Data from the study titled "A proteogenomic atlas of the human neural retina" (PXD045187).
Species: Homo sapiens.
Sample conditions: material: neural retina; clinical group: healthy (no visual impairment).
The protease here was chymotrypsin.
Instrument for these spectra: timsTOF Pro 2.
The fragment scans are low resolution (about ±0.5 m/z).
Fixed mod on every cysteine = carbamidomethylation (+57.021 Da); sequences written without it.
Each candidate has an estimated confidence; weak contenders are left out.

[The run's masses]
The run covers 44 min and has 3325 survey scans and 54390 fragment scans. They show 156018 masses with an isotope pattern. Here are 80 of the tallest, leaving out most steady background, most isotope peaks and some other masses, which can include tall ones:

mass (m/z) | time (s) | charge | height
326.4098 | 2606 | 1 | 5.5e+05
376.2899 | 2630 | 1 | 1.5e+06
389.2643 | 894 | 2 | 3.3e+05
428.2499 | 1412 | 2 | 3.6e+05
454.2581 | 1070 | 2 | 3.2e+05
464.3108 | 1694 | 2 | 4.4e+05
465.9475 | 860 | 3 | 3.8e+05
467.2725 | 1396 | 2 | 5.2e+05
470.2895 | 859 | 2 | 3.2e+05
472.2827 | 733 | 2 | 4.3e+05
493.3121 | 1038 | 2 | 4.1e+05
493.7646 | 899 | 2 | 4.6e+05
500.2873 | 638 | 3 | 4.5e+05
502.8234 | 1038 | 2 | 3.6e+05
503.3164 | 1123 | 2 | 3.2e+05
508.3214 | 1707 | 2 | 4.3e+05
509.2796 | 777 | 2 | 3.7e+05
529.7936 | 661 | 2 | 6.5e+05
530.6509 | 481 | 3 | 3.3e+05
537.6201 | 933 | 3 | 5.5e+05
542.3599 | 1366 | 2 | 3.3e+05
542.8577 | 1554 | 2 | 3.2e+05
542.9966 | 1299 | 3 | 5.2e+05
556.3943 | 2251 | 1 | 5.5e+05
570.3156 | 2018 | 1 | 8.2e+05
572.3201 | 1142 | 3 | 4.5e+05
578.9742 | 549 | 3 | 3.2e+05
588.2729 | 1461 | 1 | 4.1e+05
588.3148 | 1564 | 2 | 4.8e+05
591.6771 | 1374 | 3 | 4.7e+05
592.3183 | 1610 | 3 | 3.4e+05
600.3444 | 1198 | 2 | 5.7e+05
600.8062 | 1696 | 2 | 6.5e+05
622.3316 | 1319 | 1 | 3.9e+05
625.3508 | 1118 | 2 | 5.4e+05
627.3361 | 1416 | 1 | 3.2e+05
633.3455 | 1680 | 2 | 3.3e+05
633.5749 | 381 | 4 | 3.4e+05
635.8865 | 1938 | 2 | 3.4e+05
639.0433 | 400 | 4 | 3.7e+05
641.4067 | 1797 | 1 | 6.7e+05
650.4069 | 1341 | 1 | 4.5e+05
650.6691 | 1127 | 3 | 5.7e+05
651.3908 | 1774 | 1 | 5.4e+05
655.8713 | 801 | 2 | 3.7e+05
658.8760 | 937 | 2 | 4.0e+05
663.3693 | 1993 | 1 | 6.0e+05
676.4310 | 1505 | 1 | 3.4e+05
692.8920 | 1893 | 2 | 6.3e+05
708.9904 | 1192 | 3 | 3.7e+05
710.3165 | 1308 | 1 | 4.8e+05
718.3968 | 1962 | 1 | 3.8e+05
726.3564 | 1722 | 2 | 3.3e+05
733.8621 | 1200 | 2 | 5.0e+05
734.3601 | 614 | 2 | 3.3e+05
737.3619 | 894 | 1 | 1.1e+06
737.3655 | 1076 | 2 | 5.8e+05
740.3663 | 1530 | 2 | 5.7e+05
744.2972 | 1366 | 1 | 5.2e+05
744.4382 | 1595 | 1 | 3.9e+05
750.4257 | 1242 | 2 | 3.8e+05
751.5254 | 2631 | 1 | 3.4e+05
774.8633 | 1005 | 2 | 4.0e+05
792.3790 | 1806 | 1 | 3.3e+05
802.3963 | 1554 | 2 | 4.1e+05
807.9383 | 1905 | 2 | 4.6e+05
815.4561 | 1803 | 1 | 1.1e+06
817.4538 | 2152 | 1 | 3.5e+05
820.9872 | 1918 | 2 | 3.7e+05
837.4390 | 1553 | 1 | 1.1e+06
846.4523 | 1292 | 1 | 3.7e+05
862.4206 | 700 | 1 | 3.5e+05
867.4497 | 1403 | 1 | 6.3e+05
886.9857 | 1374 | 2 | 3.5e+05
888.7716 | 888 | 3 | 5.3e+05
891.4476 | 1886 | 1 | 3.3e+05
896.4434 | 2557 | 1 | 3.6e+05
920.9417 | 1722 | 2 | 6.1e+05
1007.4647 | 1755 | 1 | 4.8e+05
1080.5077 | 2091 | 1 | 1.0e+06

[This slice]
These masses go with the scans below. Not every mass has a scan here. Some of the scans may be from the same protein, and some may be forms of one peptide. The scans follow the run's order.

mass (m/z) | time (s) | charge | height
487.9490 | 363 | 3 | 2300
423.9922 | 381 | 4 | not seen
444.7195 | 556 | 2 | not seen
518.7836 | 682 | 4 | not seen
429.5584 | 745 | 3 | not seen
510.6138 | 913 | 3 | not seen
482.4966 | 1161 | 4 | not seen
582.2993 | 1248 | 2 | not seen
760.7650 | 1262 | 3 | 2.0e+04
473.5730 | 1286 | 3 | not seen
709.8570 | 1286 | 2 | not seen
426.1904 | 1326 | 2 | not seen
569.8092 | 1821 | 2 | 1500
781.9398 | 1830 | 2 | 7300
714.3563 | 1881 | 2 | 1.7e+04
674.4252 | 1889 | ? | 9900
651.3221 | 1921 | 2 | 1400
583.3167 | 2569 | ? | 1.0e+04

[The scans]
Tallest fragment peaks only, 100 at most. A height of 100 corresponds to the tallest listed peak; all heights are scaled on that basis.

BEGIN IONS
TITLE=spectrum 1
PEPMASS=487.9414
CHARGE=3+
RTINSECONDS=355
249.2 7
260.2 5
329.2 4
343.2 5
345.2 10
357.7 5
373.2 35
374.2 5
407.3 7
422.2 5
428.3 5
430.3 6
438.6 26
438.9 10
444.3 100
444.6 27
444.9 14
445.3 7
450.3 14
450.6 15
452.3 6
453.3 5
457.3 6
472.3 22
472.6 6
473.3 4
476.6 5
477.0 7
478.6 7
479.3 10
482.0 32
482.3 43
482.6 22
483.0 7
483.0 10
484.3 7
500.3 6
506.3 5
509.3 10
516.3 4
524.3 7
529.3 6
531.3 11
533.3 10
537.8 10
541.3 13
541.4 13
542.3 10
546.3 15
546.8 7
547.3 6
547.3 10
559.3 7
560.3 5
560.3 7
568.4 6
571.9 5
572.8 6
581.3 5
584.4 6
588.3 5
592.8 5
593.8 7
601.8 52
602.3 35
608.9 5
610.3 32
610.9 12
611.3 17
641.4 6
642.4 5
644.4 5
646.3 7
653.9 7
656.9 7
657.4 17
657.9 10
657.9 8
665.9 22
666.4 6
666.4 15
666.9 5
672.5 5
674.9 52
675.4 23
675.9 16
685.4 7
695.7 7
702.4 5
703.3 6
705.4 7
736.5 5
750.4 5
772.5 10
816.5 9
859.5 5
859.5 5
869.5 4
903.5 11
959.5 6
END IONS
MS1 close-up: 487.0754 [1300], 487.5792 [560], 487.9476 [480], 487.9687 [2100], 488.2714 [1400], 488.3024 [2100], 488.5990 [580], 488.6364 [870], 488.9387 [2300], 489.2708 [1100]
Leading candidate: RSEVSSGSARGKKL (prob. 99%)
Protein: Adenylate kinase isoenzyme 1 (AK1, P00568)
Fragment ions:
- y2, 260.2
- a3, 345.2
- b3, 373.2
- b3 isotope, 374.2
- b13+++, 444.6
- b4, 472.3
- p-H2O+++, 482.3
- b10++, 509.3
- a5, 531.3
- b11++, 537.8
- b5-H2O, 541.3
- b5, 559.3
- b12++, 601.8
- b6, 646.3
- b13++, 665.9
- y6, 672.5
- b7, 703.3
- y8, 816.5
- y9, 903.5

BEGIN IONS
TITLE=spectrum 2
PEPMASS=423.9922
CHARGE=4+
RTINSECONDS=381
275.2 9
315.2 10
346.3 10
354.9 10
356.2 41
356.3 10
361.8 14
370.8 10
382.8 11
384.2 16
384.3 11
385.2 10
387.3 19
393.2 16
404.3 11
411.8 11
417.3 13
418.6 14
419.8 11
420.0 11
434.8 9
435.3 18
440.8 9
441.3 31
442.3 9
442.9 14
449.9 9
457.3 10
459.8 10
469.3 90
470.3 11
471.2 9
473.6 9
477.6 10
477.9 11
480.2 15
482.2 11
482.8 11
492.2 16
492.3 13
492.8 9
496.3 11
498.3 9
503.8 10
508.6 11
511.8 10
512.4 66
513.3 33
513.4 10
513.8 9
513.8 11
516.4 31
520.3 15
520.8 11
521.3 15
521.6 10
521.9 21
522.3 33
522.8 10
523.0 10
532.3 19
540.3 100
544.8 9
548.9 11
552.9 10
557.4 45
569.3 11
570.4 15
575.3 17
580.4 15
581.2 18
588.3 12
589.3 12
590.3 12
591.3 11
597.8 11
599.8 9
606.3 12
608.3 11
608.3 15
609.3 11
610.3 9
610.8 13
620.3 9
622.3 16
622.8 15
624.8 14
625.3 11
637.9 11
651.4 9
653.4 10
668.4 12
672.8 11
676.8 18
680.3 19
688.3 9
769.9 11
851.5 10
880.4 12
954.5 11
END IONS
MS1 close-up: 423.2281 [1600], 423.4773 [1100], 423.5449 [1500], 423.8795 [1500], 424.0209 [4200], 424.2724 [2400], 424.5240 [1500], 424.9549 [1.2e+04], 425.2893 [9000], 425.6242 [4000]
Leading candidate: RAQLAKAEDGHAVAKK (prob. 99%)
Protein: Lamin-B2 (LMNB2, Q03252)
Fragment ions:
- y2, 275.2
- y3, 346.3
- b3, 356.2
- b8++, 434.8
- b4, 469.3
- b4 isotope, 470.3
- y9++, 477.9
- b9++, 492.3
- y5, 516.4
- b10++, 520.8
- b5-H2O, 522.3
- b5, 540.3
- b11++, 589.3
- b12++, 624.8
- y6, 653.4
- b6, 668.4
- y9, 954.5

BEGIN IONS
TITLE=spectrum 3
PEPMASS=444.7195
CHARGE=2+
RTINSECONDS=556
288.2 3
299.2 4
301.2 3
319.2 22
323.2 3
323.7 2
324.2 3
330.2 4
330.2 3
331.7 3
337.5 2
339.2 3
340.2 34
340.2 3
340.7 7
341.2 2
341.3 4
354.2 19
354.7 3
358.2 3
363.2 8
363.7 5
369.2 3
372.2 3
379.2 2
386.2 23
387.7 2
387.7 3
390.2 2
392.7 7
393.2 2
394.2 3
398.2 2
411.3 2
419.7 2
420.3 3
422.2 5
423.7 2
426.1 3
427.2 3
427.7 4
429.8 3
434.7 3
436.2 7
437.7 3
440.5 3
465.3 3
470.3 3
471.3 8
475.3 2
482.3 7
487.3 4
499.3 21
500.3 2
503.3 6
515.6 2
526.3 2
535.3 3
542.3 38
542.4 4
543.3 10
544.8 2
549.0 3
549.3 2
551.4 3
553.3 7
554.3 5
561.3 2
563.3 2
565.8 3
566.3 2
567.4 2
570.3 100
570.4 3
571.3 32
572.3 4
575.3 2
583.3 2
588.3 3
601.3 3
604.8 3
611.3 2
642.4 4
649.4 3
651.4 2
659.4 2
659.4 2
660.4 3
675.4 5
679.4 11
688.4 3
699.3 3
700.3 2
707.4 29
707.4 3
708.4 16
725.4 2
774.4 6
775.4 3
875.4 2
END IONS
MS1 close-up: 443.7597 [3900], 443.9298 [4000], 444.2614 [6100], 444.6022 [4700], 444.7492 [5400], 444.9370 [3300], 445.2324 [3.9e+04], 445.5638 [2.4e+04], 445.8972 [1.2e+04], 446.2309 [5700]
Leading candidate: NDRLAHY (prob. 99%)
Protein: Lamin-B2 (LMNB2, Q03252)
Fragment ions:
- y2, 319.2
- b6++, 354.2
- a3, 358.2
- b3-NH3, 369.2
- b3, 386.2
- y3, 390.2
- b4-NH3, 482.3
- b4, 499.3
- b4 isotope, 500.3
- y4, 503.3
- a5, 542.3
- b5-NH3, 553.3
- b5, 570.3
- y5, 659.4
- a6, 679.4
- b6, 707.4
- y6, 774.4
- y6 isotope, 775.4

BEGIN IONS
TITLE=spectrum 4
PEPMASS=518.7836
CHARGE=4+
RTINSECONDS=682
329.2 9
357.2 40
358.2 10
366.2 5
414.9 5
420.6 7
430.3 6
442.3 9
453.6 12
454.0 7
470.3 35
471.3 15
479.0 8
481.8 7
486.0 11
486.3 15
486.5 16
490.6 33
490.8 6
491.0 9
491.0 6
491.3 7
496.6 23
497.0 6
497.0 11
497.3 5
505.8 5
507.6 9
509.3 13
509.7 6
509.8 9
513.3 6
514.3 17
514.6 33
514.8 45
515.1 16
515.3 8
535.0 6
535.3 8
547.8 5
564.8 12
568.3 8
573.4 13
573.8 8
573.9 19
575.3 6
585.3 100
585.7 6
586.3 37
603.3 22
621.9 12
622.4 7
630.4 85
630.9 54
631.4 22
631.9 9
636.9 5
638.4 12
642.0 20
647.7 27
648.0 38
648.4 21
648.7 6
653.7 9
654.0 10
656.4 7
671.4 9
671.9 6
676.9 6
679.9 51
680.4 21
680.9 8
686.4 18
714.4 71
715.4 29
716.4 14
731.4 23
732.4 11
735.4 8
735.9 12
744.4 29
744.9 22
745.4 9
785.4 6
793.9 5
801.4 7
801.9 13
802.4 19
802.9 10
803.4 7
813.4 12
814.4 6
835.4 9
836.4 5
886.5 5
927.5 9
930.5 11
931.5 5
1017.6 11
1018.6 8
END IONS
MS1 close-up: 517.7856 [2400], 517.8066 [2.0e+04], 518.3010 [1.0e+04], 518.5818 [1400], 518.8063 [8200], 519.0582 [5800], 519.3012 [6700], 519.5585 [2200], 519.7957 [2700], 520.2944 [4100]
Leading candidate: RAELDEVNKSAKKREGEL (prob. 99%)
Protein: Lamin-B2 (LMNB2, Q03252)
Fragment ions:
- a3, 329.2
- b3, 357.2
- b3 isotope, 358.2
- y6++, 366.2
- b4, 470.3
- b4 isotope, 471.3
- y9++, 509.3
- p-H2O++++, 514.6
- b5-NH3, 568.3
- y10++, 573.4
- b5, 585.3
- y5, 603.3
- y11++, 630.4
- b17+++, 648.0
- y12++, 679.9
- a6, 686.4
- b6, 714.4
- b6 isotope, 715.4
- y6, 731.4
- y6 isotope, 732.4
- b13++ or y13-H2O++, 735.4
- y13++, 744.4
- y14++, 801.9
- b7, 813.4
- b7 isotope, 814.4
- b8, 927.5
- y8, 930.5
- y8 isotope, 931.5
- y9, 1017.6
- y9 isotope, 1018.6

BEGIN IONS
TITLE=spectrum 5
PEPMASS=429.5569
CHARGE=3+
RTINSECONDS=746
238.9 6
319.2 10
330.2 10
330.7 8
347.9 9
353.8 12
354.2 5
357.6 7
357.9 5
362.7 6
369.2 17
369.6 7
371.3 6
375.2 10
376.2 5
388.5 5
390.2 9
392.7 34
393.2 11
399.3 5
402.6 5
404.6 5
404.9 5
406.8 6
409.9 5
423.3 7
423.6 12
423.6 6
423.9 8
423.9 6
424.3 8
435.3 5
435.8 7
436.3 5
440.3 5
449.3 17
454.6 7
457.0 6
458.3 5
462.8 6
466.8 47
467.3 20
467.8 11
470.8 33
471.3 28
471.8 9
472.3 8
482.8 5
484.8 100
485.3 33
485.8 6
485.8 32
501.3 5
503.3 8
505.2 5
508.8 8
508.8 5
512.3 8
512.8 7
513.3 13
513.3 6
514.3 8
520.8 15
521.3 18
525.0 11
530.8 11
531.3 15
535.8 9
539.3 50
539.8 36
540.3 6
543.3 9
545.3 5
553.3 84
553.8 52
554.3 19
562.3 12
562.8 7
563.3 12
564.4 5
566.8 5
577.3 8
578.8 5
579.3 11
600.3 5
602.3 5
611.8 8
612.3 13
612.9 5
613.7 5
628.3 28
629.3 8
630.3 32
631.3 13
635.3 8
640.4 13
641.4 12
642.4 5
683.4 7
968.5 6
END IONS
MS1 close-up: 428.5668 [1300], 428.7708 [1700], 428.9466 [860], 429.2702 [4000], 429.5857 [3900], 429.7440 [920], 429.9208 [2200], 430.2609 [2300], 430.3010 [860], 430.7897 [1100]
Compared with scan 3, the neutral mass is about 398.22 Da heavier. Shared peaks include that scan's y2, y3 and y4. Shifted by that mass, divided by the ion's charge: that scan's b5 to 968.5 (b8 here), b6++ to 553.3 (b9++ here).
Leading candidate: RELNDRLAHY (prob. 99%)
Protein: Lamin-B2 (LMNB2, Q03252)
Fragment ions:
- y2, 319.2
- y5++, 330.2
- a3, 371.3
- y3, 390.2
- b6++, 392.7
- b3, 399.3
- p-H2O+++, 423.6
- b7++, 449.3
- b8++, 484.8
- y8++, 501.3
- y4, 503.3
- b4, 513.3
- b9++, 553.3
- b5, 628.3
- b5 isotope, 629.3
- b8, 968.5

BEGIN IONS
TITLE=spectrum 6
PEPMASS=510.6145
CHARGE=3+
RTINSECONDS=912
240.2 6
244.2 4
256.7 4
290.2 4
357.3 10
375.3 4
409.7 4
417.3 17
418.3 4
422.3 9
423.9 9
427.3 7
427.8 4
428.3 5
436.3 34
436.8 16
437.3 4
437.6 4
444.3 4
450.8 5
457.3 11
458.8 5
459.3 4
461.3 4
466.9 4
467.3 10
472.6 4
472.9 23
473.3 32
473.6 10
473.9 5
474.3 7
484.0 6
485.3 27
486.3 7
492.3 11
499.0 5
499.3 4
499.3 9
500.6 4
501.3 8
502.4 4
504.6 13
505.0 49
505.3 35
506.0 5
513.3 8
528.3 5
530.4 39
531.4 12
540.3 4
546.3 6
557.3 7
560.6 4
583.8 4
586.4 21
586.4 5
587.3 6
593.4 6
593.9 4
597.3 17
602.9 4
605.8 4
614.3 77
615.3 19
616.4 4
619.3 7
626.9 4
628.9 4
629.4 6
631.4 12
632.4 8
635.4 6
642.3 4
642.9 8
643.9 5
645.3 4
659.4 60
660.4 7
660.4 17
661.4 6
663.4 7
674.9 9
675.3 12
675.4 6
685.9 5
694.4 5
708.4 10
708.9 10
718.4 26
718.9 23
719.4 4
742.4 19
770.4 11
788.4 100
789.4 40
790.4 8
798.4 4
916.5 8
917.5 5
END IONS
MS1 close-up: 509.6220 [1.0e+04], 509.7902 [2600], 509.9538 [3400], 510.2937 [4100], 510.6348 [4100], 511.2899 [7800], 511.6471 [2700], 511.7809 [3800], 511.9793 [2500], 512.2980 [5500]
Leading candidate: SRLQEKEELREL (prob. 99%)
Protein: Lamin-B2 (LMNB2, Q03252) (or a close relative)
Fragment ions:
- b2, 244.2
- b3, 357.3
- y3, 417.3
- y3 isotope, 418.3
- b7++, 436.3
- a4, 457.3
- y7++, 458.8
- b4-H2O or b11+++, 467.3
- b4, 485.3
- b4 isotope, 486.3
- p-H2O+++, 505.0
- y4, 530.4
- y4 isotope, 531.4
- a5, 586.4
- b5-NH3, 597.3
- b5, 614.3
- b5 isotope, 615.3
- y5, 659.4
- y5 isotope, 660.4
- b6, 742.4
- y6-H2O, 770.4
- y6, 788.4
- y6 isotope, 789.4
- y7, 916.5
- y7 isotope, 917.5

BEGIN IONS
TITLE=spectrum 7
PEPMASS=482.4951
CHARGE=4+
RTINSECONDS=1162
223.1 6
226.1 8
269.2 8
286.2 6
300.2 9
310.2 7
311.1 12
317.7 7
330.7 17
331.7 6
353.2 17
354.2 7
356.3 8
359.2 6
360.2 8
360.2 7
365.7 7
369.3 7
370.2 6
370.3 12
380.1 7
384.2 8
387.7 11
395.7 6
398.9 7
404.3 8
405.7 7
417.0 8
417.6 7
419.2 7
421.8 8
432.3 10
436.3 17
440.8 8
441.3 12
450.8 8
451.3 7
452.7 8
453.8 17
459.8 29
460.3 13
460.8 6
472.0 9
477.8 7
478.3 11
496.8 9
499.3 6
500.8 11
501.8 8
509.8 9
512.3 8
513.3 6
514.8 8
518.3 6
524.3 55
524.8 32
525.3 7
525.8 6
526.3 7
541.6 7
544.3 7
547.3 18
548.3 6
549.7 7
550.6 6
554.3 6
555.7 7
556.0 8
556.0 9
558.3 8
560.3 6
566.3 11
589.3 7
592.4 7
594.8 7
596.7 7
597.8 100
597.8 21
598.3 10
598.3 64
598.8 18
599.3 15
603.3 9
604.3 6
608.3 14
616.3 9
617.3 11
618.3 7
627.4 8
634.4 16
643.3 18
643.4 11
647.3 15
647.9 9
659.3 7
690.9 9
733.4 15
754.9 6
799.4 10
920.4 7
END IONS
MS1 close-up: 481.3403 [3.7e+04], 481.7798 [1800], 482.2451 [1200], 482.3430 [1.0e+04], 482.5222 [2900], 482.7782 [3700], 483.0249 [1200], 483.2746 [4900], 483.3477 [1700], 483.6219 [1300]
Leading candidate: DFRKSVFEEEVRETR (prob. 99%)
Protein: Lamin-B2 (LMNB2, Q03252)
Fragment ions:
- b3, 419.2
- y7++, 459.8
- p-H2O++++, 478.3
- y8++, 524.3
- b4, 547.3
- b4 isotope, 548.3
- y9++, 597.8
- b5-H2O, 616.3
- b5-NH3, 617.3
- b5 or b10++, 634.4
- y5-NH3, 643.3
- y10++, 647.3
- y11++, 690.9
- b6, 733.4

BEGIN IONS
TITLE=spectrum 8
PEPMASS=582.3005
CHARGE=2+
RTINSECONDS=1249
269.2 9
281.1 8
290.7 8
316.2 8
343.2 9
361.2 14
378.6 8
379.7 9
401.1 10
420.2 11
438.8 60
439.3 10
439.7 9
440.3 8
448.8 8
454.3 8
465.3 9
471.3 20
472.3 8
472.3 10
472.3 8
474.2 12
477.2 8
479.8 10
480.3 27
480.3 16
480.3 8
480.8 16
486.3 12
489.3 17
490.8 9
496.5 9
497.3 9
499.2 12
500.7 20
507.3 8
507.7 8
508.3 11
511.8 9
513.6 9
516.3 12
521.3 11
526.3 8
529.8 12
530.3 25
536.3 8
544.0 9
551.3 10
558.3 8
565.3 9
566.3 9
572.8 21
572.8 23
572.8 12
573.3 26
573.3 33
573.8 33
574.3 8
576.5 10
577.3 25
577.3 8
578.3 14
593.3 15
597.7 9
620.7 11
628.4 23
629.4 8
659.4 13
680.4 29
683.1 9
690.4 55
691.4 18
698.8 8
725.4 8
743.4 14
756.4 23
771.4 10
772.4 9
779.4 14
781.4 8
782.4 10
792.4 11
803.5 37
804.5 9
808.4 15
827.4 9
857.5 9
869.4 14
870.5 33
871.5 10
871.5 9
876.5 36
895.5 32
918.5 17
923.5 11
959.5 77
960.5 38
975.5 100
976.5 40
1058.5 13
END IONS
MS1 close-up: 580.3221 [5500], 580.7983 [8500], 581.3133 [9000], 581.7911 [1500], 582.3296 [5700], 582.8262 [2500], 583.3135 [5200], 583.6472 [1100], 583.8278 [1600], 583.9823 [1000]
Leading candidate: STGDLLRSEVS (prob. 99%)
Protein: Adenylate kinase isoenzyme 1 (AK1, P00568)
Fragment ions:
- y3-H2O, 316.2
- b4-H2O, 343.2
- b4, 361.2
- b5, 474.2
- p-H2O++, 573.3
- y5, 577.3
- y6, 690.4
- y6 isotope, 691.4
- b7-H2O, 725.4
- b7, 743.4
- y7, 803.5
- y7 isotope, 804.5
- y8, 918.5
- b9, 959.5
- b9 isotope, 960.5
- y9, 975.5
- y9 isotope, 976.5
- b10, 1058.5

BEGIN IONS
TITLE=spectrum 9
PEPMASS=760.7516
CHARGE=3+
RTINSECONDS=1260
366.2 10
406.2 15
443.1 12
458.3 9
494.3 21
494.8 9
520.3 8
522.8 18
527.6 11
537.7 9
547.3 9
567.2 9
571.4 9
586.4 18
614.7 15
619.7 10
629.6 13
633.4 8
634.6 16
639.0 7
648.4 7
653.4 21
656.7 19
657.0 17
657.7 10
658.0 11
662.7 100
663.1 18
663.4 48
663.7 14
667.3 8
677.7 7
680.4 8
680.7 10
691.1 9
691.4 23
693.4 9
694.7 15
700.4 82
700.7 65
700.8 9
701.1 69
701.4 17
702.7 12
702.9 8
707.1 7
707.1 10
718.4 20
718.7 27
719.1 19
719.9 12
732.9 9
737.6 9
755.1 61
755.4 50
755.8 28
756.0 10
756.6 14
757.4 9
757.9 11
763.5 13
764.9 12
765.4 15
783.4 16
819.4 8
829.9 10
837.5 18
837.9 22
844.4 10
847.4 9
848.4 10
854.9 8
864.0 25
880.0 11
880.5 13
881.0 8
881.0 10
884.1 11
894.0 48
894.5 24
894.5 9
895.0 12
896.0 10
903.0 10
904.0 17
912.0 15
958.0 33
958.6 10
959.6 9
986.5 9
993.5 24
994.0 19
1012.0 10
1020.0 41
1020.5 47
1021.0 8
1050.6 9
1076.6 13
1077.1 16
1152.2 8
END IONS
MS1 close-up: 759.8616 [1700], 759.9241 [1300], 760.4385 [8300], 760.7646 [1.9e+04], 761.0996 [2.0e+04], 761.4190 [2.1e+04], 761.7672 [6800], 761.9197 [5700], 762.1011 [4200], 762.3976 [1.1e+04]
Leading candidate: KISEKEEVTTREVSGIKALY (prob. 98%)
Protein: Lamin-B2 (LMNB2, Q03252)
Fragment ions:
- y3, 366.2
- b4, 458.3
- y4, 494.3
- b9++ or y14+++, 522.8
- b5, 586.4
- b17+++, 639.0
- b18+++, 662.7
- y18+++, 680.4
- b19+++, 700.4
- b12-H2O++, 707.1
- y13++, 719.1
- p-H2O+++, 755.1
- b13++, 765.4
- y14++, 783.4
- b15++, 837.5
- b7, 844.4
- b16++, 894.0
- y16++, 912.0
- b17++, 958.0
- b18++, 993.5
- y18++, 1020.5
- y19++, 1076.6

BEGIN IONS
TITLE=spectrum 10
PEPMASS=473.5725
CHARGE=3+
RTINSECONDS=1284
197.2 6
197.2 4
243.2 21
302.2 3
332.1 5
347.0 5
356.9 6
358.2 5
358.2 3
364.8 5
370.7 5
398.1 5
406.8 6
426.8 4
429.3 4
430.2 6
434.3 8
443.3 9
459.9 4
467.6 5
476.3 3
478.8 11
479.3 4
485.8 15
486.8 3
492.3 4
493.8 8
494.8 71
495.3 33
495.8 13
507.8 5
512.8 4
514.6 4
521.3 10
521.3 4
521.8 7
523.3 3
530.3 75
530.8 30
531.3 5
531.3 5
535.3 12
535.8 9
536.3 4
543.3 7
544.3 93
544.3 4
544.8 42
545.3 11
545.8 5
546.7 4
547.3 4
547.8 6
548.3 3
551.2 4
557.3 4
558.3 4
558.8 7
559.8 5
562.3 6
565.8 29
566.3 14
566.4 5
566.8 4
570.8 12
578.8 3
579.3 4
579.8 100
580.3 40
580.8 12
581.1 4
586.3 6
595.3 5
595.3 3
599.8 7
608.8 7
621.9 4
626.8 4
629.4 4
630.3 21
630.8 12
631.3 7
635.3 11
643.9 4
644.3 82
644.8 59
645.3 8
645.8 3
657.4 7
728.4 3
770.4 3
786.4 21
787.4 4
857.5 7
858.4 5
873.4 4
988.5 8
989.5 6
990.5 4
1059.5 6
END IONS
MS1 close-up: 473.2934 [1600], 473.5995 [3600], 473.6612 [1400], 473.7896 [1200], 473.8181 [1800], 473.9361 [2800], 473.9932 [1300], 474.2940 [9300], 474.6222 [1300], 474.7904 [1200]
Leading candidate: SDKRGLESDVAEL (prob. 98%)
Protein: Lamin-B2 (LMNB2, Q03252)
Fragment ions:
- y2-H2O, 243.2
- y3, 332.1
- b9-H2O++, 485.8
- b9++, 494.8
- b10-H2O++, 535.3
- b5 or b10++, 544.3
- b11-H2O++, 570.8
- b11++, 579.8
- b12-H2O++, 635.3
- b12++, 644.3
- b6, 657.4
- b7, 786.4
- b7 isotope, 787.4
- b8, 873.4
- b9, 988.5
- b9 isotope, 989.5

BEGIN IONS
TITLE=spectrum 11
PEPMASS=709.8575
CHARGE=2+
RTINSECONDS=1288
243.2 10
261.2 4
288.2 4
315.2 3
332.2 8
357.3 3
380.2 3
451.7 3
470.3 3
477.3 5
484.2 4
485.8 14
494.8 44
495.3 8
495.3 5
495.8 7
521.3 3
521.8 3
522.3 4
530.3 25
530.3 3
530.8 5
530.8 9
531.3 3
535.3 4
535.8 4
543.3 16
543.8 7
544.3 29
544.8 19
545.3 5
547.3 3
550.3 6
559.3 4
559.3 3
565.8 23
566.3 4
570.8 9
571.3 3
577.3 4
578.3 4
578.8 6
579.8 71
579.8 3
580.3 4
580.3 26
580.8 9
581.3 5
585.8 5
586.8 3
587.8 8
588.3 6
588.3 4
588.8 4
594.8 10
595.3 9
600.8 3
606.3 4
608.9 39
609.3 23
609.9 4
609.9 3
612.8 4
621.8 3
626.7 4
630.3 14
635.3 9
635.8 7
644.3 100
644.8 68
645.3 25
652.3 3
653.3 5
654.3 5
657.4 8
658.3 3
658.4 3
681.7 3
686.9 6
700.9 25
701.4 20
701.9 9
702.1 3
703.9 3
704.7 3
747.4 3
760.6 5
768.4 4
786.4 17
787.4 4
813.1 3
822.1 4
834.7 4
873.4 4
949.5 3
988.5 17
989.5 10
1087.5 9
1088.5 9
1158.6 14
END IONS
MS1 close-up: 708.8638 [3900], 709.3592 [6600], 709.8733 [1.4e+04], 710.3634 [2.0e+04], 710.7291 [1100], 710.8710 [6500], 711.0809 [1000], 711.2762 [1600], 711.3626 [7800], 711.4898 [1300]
The same neutral mass as scan 10, in a different charge state and at about the same time. The peaks in common include scan 10's b6, b7, b8, b9, b9++, b11++, b12++ and y3.
Leading candidate: SDKRGLESDVAEL (prob. 99%)
Protein: Lamin-B2 (LMNB2, Q03252)
Fragment ions:
- y2-H2O, 243.2
- y2, 261.2
- y3, 332.2
- b9++, 494.8
- b5, 544.3
- b11++, 579.8
- y11++, 608.9
- b12++, 644.3
- b6, 657.4
- b6 isotope, 658.3
- p-H2O++, 700.9
- b7-H2O, 768.4
- b7, 786.4
- b7 isotope, 787.4
- b8, 873.4
- b9, 988.5
- b9 isotope, 989.5
- b10, 1087.5
- y10, 1088.5
- b11, 1158.6

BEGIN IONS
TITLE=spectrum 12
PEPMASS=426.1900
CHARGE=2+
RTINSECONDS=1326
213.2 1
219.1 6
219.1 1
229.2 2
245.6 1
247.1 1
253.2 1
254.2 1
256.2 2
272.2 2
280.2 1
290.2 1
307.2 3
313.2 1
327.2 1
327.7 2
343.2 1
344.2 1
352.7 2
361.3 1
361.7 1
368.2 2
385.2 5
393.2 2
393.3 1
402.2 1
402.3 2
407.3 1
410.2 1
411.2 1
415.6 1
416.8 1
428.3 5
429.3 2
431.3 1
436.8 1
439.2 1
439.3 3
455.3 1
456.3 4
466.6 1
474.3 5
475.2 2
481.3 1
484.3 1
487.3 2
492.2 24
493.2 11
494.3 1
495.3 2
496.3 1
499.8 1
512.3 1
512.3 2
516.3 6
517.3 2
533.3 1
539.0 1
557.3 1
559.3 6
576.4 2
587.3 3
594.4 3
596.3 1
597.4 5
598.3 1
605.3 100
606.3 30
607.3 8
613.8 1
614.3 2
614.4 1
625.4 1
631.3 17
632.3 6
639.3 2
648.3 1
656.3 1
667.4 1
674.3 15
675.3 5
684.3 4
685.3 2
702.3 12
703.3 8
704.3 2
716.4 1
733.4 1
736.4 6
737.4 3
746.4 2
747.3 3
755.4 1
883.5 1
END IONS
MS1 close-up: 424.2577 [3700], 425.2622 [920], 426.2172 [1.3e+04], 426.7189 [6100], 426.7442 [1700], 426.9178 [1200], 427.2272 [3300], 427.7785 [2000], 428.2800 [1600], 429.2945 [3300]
Leading candidate: DMLRDAM (prob. 99%)
Protein: Adenylate kinase isoenzyme 1 (AK1, P00568)
Fragment ions:
- a2, 219.1
- b2-H2O, 229.2
- y4-H2O, 474.3
- y4, 492.2
- y4 isotope, 493.2
- b4, 516.3
- b4 isotope, 517.3
- y5-H2O, 587.3
- y5, 605.3
- y5 isotope, 606.3
- b5, 631.3
- b5 isotope, 632.3
- a6, 674.3
- b6-H2O, 684.3
- b6, 702.3
- y6, 736.4
- y6 isotope, 737.4

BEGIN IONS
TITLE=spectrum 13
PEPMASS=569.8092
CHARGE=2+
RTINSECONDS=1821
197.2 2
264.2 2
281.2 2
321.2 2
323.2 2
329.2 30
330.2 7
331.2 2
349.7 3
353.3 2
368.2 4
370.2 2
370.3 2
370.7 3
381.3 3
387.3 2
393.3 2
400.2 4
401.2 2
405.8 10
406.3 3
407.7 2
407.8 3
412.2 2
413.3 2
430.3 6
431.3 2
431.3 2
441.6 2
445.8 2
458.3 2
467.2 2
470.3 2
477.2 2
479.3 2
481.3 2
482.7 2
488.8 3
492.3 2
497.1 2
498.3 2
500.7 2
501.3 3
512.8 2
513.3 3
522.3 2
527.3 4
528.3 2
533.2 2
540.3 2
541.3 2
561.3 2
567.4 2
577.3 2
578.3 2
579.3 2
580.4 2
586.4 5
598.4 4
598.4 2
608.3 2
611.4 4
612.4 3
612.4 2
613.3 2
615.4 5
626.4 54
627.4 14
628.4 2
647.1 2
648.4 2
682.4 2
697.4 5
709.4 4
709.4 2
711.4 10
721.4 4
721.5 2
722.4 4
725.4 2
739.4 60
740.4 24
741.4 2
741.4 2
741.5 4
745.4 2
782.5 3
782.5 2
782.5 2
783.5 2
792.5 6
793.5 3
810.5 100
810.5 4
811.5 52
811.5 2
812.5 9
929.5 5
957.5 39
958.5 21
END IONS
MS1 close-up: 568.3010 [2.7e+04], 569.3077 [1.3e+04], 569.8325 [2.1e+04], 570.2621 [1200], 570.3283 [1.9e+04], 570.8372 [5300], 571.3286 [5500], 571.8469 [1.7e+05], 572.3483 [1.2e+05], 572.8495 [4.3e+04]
Leading candidate: KATEPVIAFY (prob. 99%)
Protein: Adenylate kinase isoenzyme 1 (AK1, P00568)
Fragment ions:
- y2, 329.2
- y3, 400.2
- b8++, 405.8
- b4-NH3, 413.3
- b4, 430.3
- b4 isotope, 431.3
- y4, 513.3
- b5, 527.3
- a6, 598.4
- b6, 626.4
- b6 isotope, 627.4
- y6, 709.4
- a7, 711.4
- b7-H2O, 721.4
- b7-NH3, 722.4
- b7, 739.4
- b7 isotope, 740.4
- a8, 782.5
- b8-H2O, 792.5
- b8, 810.5
- a9, 929.5
- b9, 957.5
- b9 isotope, 958.5

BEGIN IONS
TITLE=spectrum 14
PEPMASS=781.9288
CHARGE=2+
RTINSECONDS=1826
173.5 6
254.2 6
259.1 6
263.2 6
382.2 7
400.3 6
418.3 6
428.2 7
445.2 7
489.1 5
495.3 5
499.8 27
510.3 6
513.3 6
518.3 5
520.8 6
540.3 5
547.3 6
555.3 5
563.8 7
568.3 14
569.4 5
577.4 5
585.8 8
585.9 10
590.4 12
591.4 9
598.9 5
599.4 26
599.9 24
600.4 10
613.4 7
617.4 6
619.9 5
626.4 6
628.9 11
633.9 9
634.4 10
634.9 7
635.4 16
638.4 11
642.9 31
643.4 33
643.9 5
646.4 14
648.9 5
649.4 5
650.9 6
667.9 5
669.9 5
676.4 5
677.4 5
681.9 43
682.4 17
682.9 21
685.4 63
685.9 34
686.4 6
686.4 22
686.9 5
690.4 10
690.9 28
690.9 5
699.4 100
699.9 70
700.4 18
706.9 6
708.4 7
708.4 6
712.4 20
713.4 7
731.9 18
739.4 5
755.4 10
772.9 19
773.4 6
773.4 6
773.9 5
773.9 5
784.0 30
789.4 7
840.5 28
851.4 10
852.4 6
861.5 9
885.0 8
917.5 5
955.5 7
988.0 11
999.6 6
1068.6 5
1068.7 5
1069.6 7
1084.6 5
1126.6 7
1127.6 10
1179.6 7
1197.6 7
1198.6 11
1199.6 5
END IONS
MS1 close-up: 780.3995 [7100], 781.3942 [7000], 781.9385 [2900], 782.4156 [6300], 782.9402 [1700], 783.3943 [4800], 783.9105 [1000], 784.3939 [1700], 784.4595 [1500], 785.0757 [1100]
Leading candidate: TVAQGRVKDLESLF (prob. 99%)
Protein: Lamin-B2 (LMNB2, Q03252)
Fragment ions:
- b3-H2O, 254.2
- b4-H2O, 382.2
- b4, 400.3
- y4, 495.3
- b11++, 599.4
- b6, 613.4
- b12++, 642.9
- y11++, 646.4
- y12++, 681.9
- b13++, 699.4
- b7, 712.4
- b7 isotope, 713.4
- p-H2O++, 772.9
- b8, 840.5
- y7, 851.4
- y7 isotope, 852.4
- b9, 955.5
- b10, 1068.7
- b11-H2O, 1179.6
- b11, 1197.6

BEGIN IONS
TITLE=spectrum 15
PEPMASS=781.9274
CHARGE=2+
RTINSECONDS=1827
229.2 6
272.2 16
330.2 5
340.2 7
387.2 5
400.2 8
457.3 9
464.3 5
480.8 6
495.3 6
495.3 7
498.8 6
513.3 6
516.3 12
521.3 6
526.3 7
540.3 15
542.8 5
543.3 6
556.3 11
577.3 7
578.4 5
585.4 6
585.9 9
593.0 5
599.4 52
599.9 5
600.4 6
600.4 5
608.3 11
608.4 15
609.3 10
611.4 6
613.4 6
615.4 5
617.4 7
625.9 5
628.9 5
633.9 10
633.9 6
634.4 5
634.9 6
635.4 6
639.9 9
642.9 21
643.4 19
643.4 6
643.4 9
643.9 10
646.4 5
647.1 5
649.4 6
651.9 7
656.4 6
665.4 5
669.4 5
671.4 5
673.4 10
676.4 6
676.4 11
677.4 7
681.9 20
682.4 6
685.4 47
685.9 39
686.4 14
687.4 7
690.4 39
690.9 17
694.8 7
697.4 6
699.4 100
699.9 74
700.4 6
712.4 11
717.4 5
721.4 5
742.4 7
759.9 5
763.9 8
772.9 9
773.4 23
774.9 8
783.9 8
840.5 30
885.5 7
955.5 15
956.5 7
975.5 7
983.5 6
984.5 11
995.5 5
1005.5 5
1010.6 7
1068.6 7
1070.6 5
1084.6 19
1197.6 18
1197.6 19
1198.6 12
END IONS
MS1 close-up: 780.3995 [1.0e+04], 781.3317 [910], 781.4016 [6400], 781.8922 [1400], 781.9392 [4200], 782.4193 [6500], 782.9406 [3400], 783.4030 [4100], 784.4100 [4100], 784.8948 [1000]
Same precursor as scan 14 and at about the same time. Recurring here: scan 14's b10, b11, b11++, b12++, b13++, y4, y11++ and y12++.
Leading candidate: TVAQGRVKDLESLF (prob. 99%)
Protein: Lamin-B2 (LMNB2, Q03252)
Fragment ions:
- b3, 272.2
- b4, 400.2
- b5, 457.3
- y4, 495.3
- a6, 585.4
- b11++, 599.4
- y5, 608.4
- b6, 613.4
- b12++, 642.9
- y11++, 646.4
- y12++, 681.9
- b13-H2O++, 690.4
- b13++, 699.4
- b7, 712.4
- p-H2O++, 772.9
- b8, 840.5
- b9, 955.5
- b9 isotope, 956.5
- b10, 1068.6
- b11, 1197.6
- b11 isotope, 1198.6

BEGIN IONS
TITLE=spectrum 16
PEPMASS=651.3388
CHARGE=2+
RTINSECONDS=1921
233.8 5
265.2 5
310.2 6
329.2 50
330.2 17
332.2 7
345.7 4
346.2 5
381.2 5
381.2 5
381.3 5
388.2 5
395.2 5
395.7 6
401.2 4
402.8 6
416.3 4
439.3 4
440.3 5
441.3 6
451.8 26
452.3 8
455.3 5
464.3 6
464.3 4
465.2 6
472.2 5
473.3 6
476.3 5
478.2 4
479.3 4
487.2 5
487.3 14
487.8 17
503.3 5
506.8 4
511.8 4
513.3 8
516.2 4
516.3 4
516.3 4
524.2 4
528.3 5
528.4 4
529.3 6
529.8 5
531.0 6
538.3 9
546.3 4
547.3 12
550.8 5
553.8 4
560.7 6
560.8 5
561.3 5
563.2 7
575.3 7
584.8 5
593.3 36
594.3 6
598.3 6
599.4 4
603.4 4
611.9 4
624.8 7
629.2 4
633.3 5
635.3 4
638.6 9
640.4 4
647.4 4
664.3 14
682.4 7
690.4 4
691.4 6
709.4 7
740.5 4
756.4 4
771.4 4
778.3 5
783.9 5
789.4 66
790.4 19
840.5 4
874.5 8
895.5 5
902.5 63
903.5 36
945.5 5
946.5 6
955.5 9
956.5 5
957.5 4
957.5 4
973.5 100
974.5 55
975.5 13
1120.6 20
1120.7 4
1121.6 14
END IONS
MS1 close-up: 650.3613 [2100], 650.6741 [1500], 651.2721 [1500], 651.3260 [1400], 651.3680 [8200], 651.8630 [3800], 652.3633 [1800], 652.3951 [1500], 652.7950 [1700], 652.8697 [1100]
Against scan 13, the neutral mass is about 163.06 Da heavier. Shared peaks include scan 13's y2, y4 and y6. Shifted by that mass: that scan's b4 to 593.3 (b5 here), b5 to 690.4 (b6 here), b6 to 789.4 (b7 here), b7 to 902.5 (b8 here), b8 to 973.5 (b9 here).
Leading candidate: YKATEPVIAFY (prob. 99%)
Protein: Adenylate kinase isoenzyme 1 (AK1, P00568)
Fragment ions:
- y2, 329.2
- b3-NH3, 346.2
- b8++, 451.8
- b4, 464.3
- b9++, 487.3
- y4, 513.3
- b5-H2O, 575.3
- b5, 593.3
- b6, 690.4
- y6, 709.4
- b7-H2O, 771.4
- b7, 789.4
- b7 isotope, 790.4
- a8, 874.5
- b8, 902.5
- b8 isotope, 903.5
- b9-H2O, 955.5
- b9, 973.5
- b9 isotope, 974.5
- b10, 1120.6

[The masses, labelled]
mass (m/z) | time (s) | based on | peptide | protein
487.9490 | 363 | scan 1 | RSEVSSGSARGKKL | AK1
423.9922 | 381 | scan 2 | RAQLAKAEDGHAVAKK | LMNB2
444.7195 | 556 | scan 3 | NDRLAHY | LMNB2
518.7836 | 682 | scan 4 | RAELDEVNKSAKKREGEL | LMNB2
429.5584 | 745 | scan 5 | RELNDRLAHY | LMNB2
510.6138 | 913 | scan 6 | SRLQEKEELREL | LMNB2 (or a close relative)
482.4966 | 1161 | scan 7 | DFRKSVFEEEVRETR | LMNB2
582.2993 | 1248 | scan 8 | STGDLLRSEVS | AK1
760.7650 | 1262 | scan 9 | KISEKEEVTTREVSGIKALY | LMNB2
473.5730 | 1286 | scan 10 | SDKRGLESDVAEL | LMNB2
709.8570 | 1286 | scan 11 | SDKRGLESDVAEL | LMNB2
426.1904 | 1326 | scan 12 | DMLRDAM | AK1
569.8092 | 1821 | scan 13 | KATEPVIAFY | AK1
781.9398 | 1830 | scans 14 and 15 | TVAQGRVKDLESLF | LMNB2
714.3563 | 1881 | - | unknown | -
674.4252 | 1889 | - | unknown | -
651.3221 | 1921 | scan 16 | YKATEPVIAFY | AK1
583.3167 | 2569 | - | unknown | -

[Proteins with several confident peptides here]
- Scans 1, 8, 12, 13 and 16: 5 peptides of Adenylate kinase isoenzyme 1 (AK1, P00568). These scans cover residues 38-57, 74-80 and 154-164 of its 194 residues.
- Scans 2, 3, 4, 5, 6, 7, 9, 10, 11, 14 and 15: 9 peptides of Lamin-B2 (LMNB2, Q03252). These scans cover residues 42-60, 77-96, 125-156, 168-196 and 220-234 of its 620 residues. 1 of the peptides could also come from a close relative.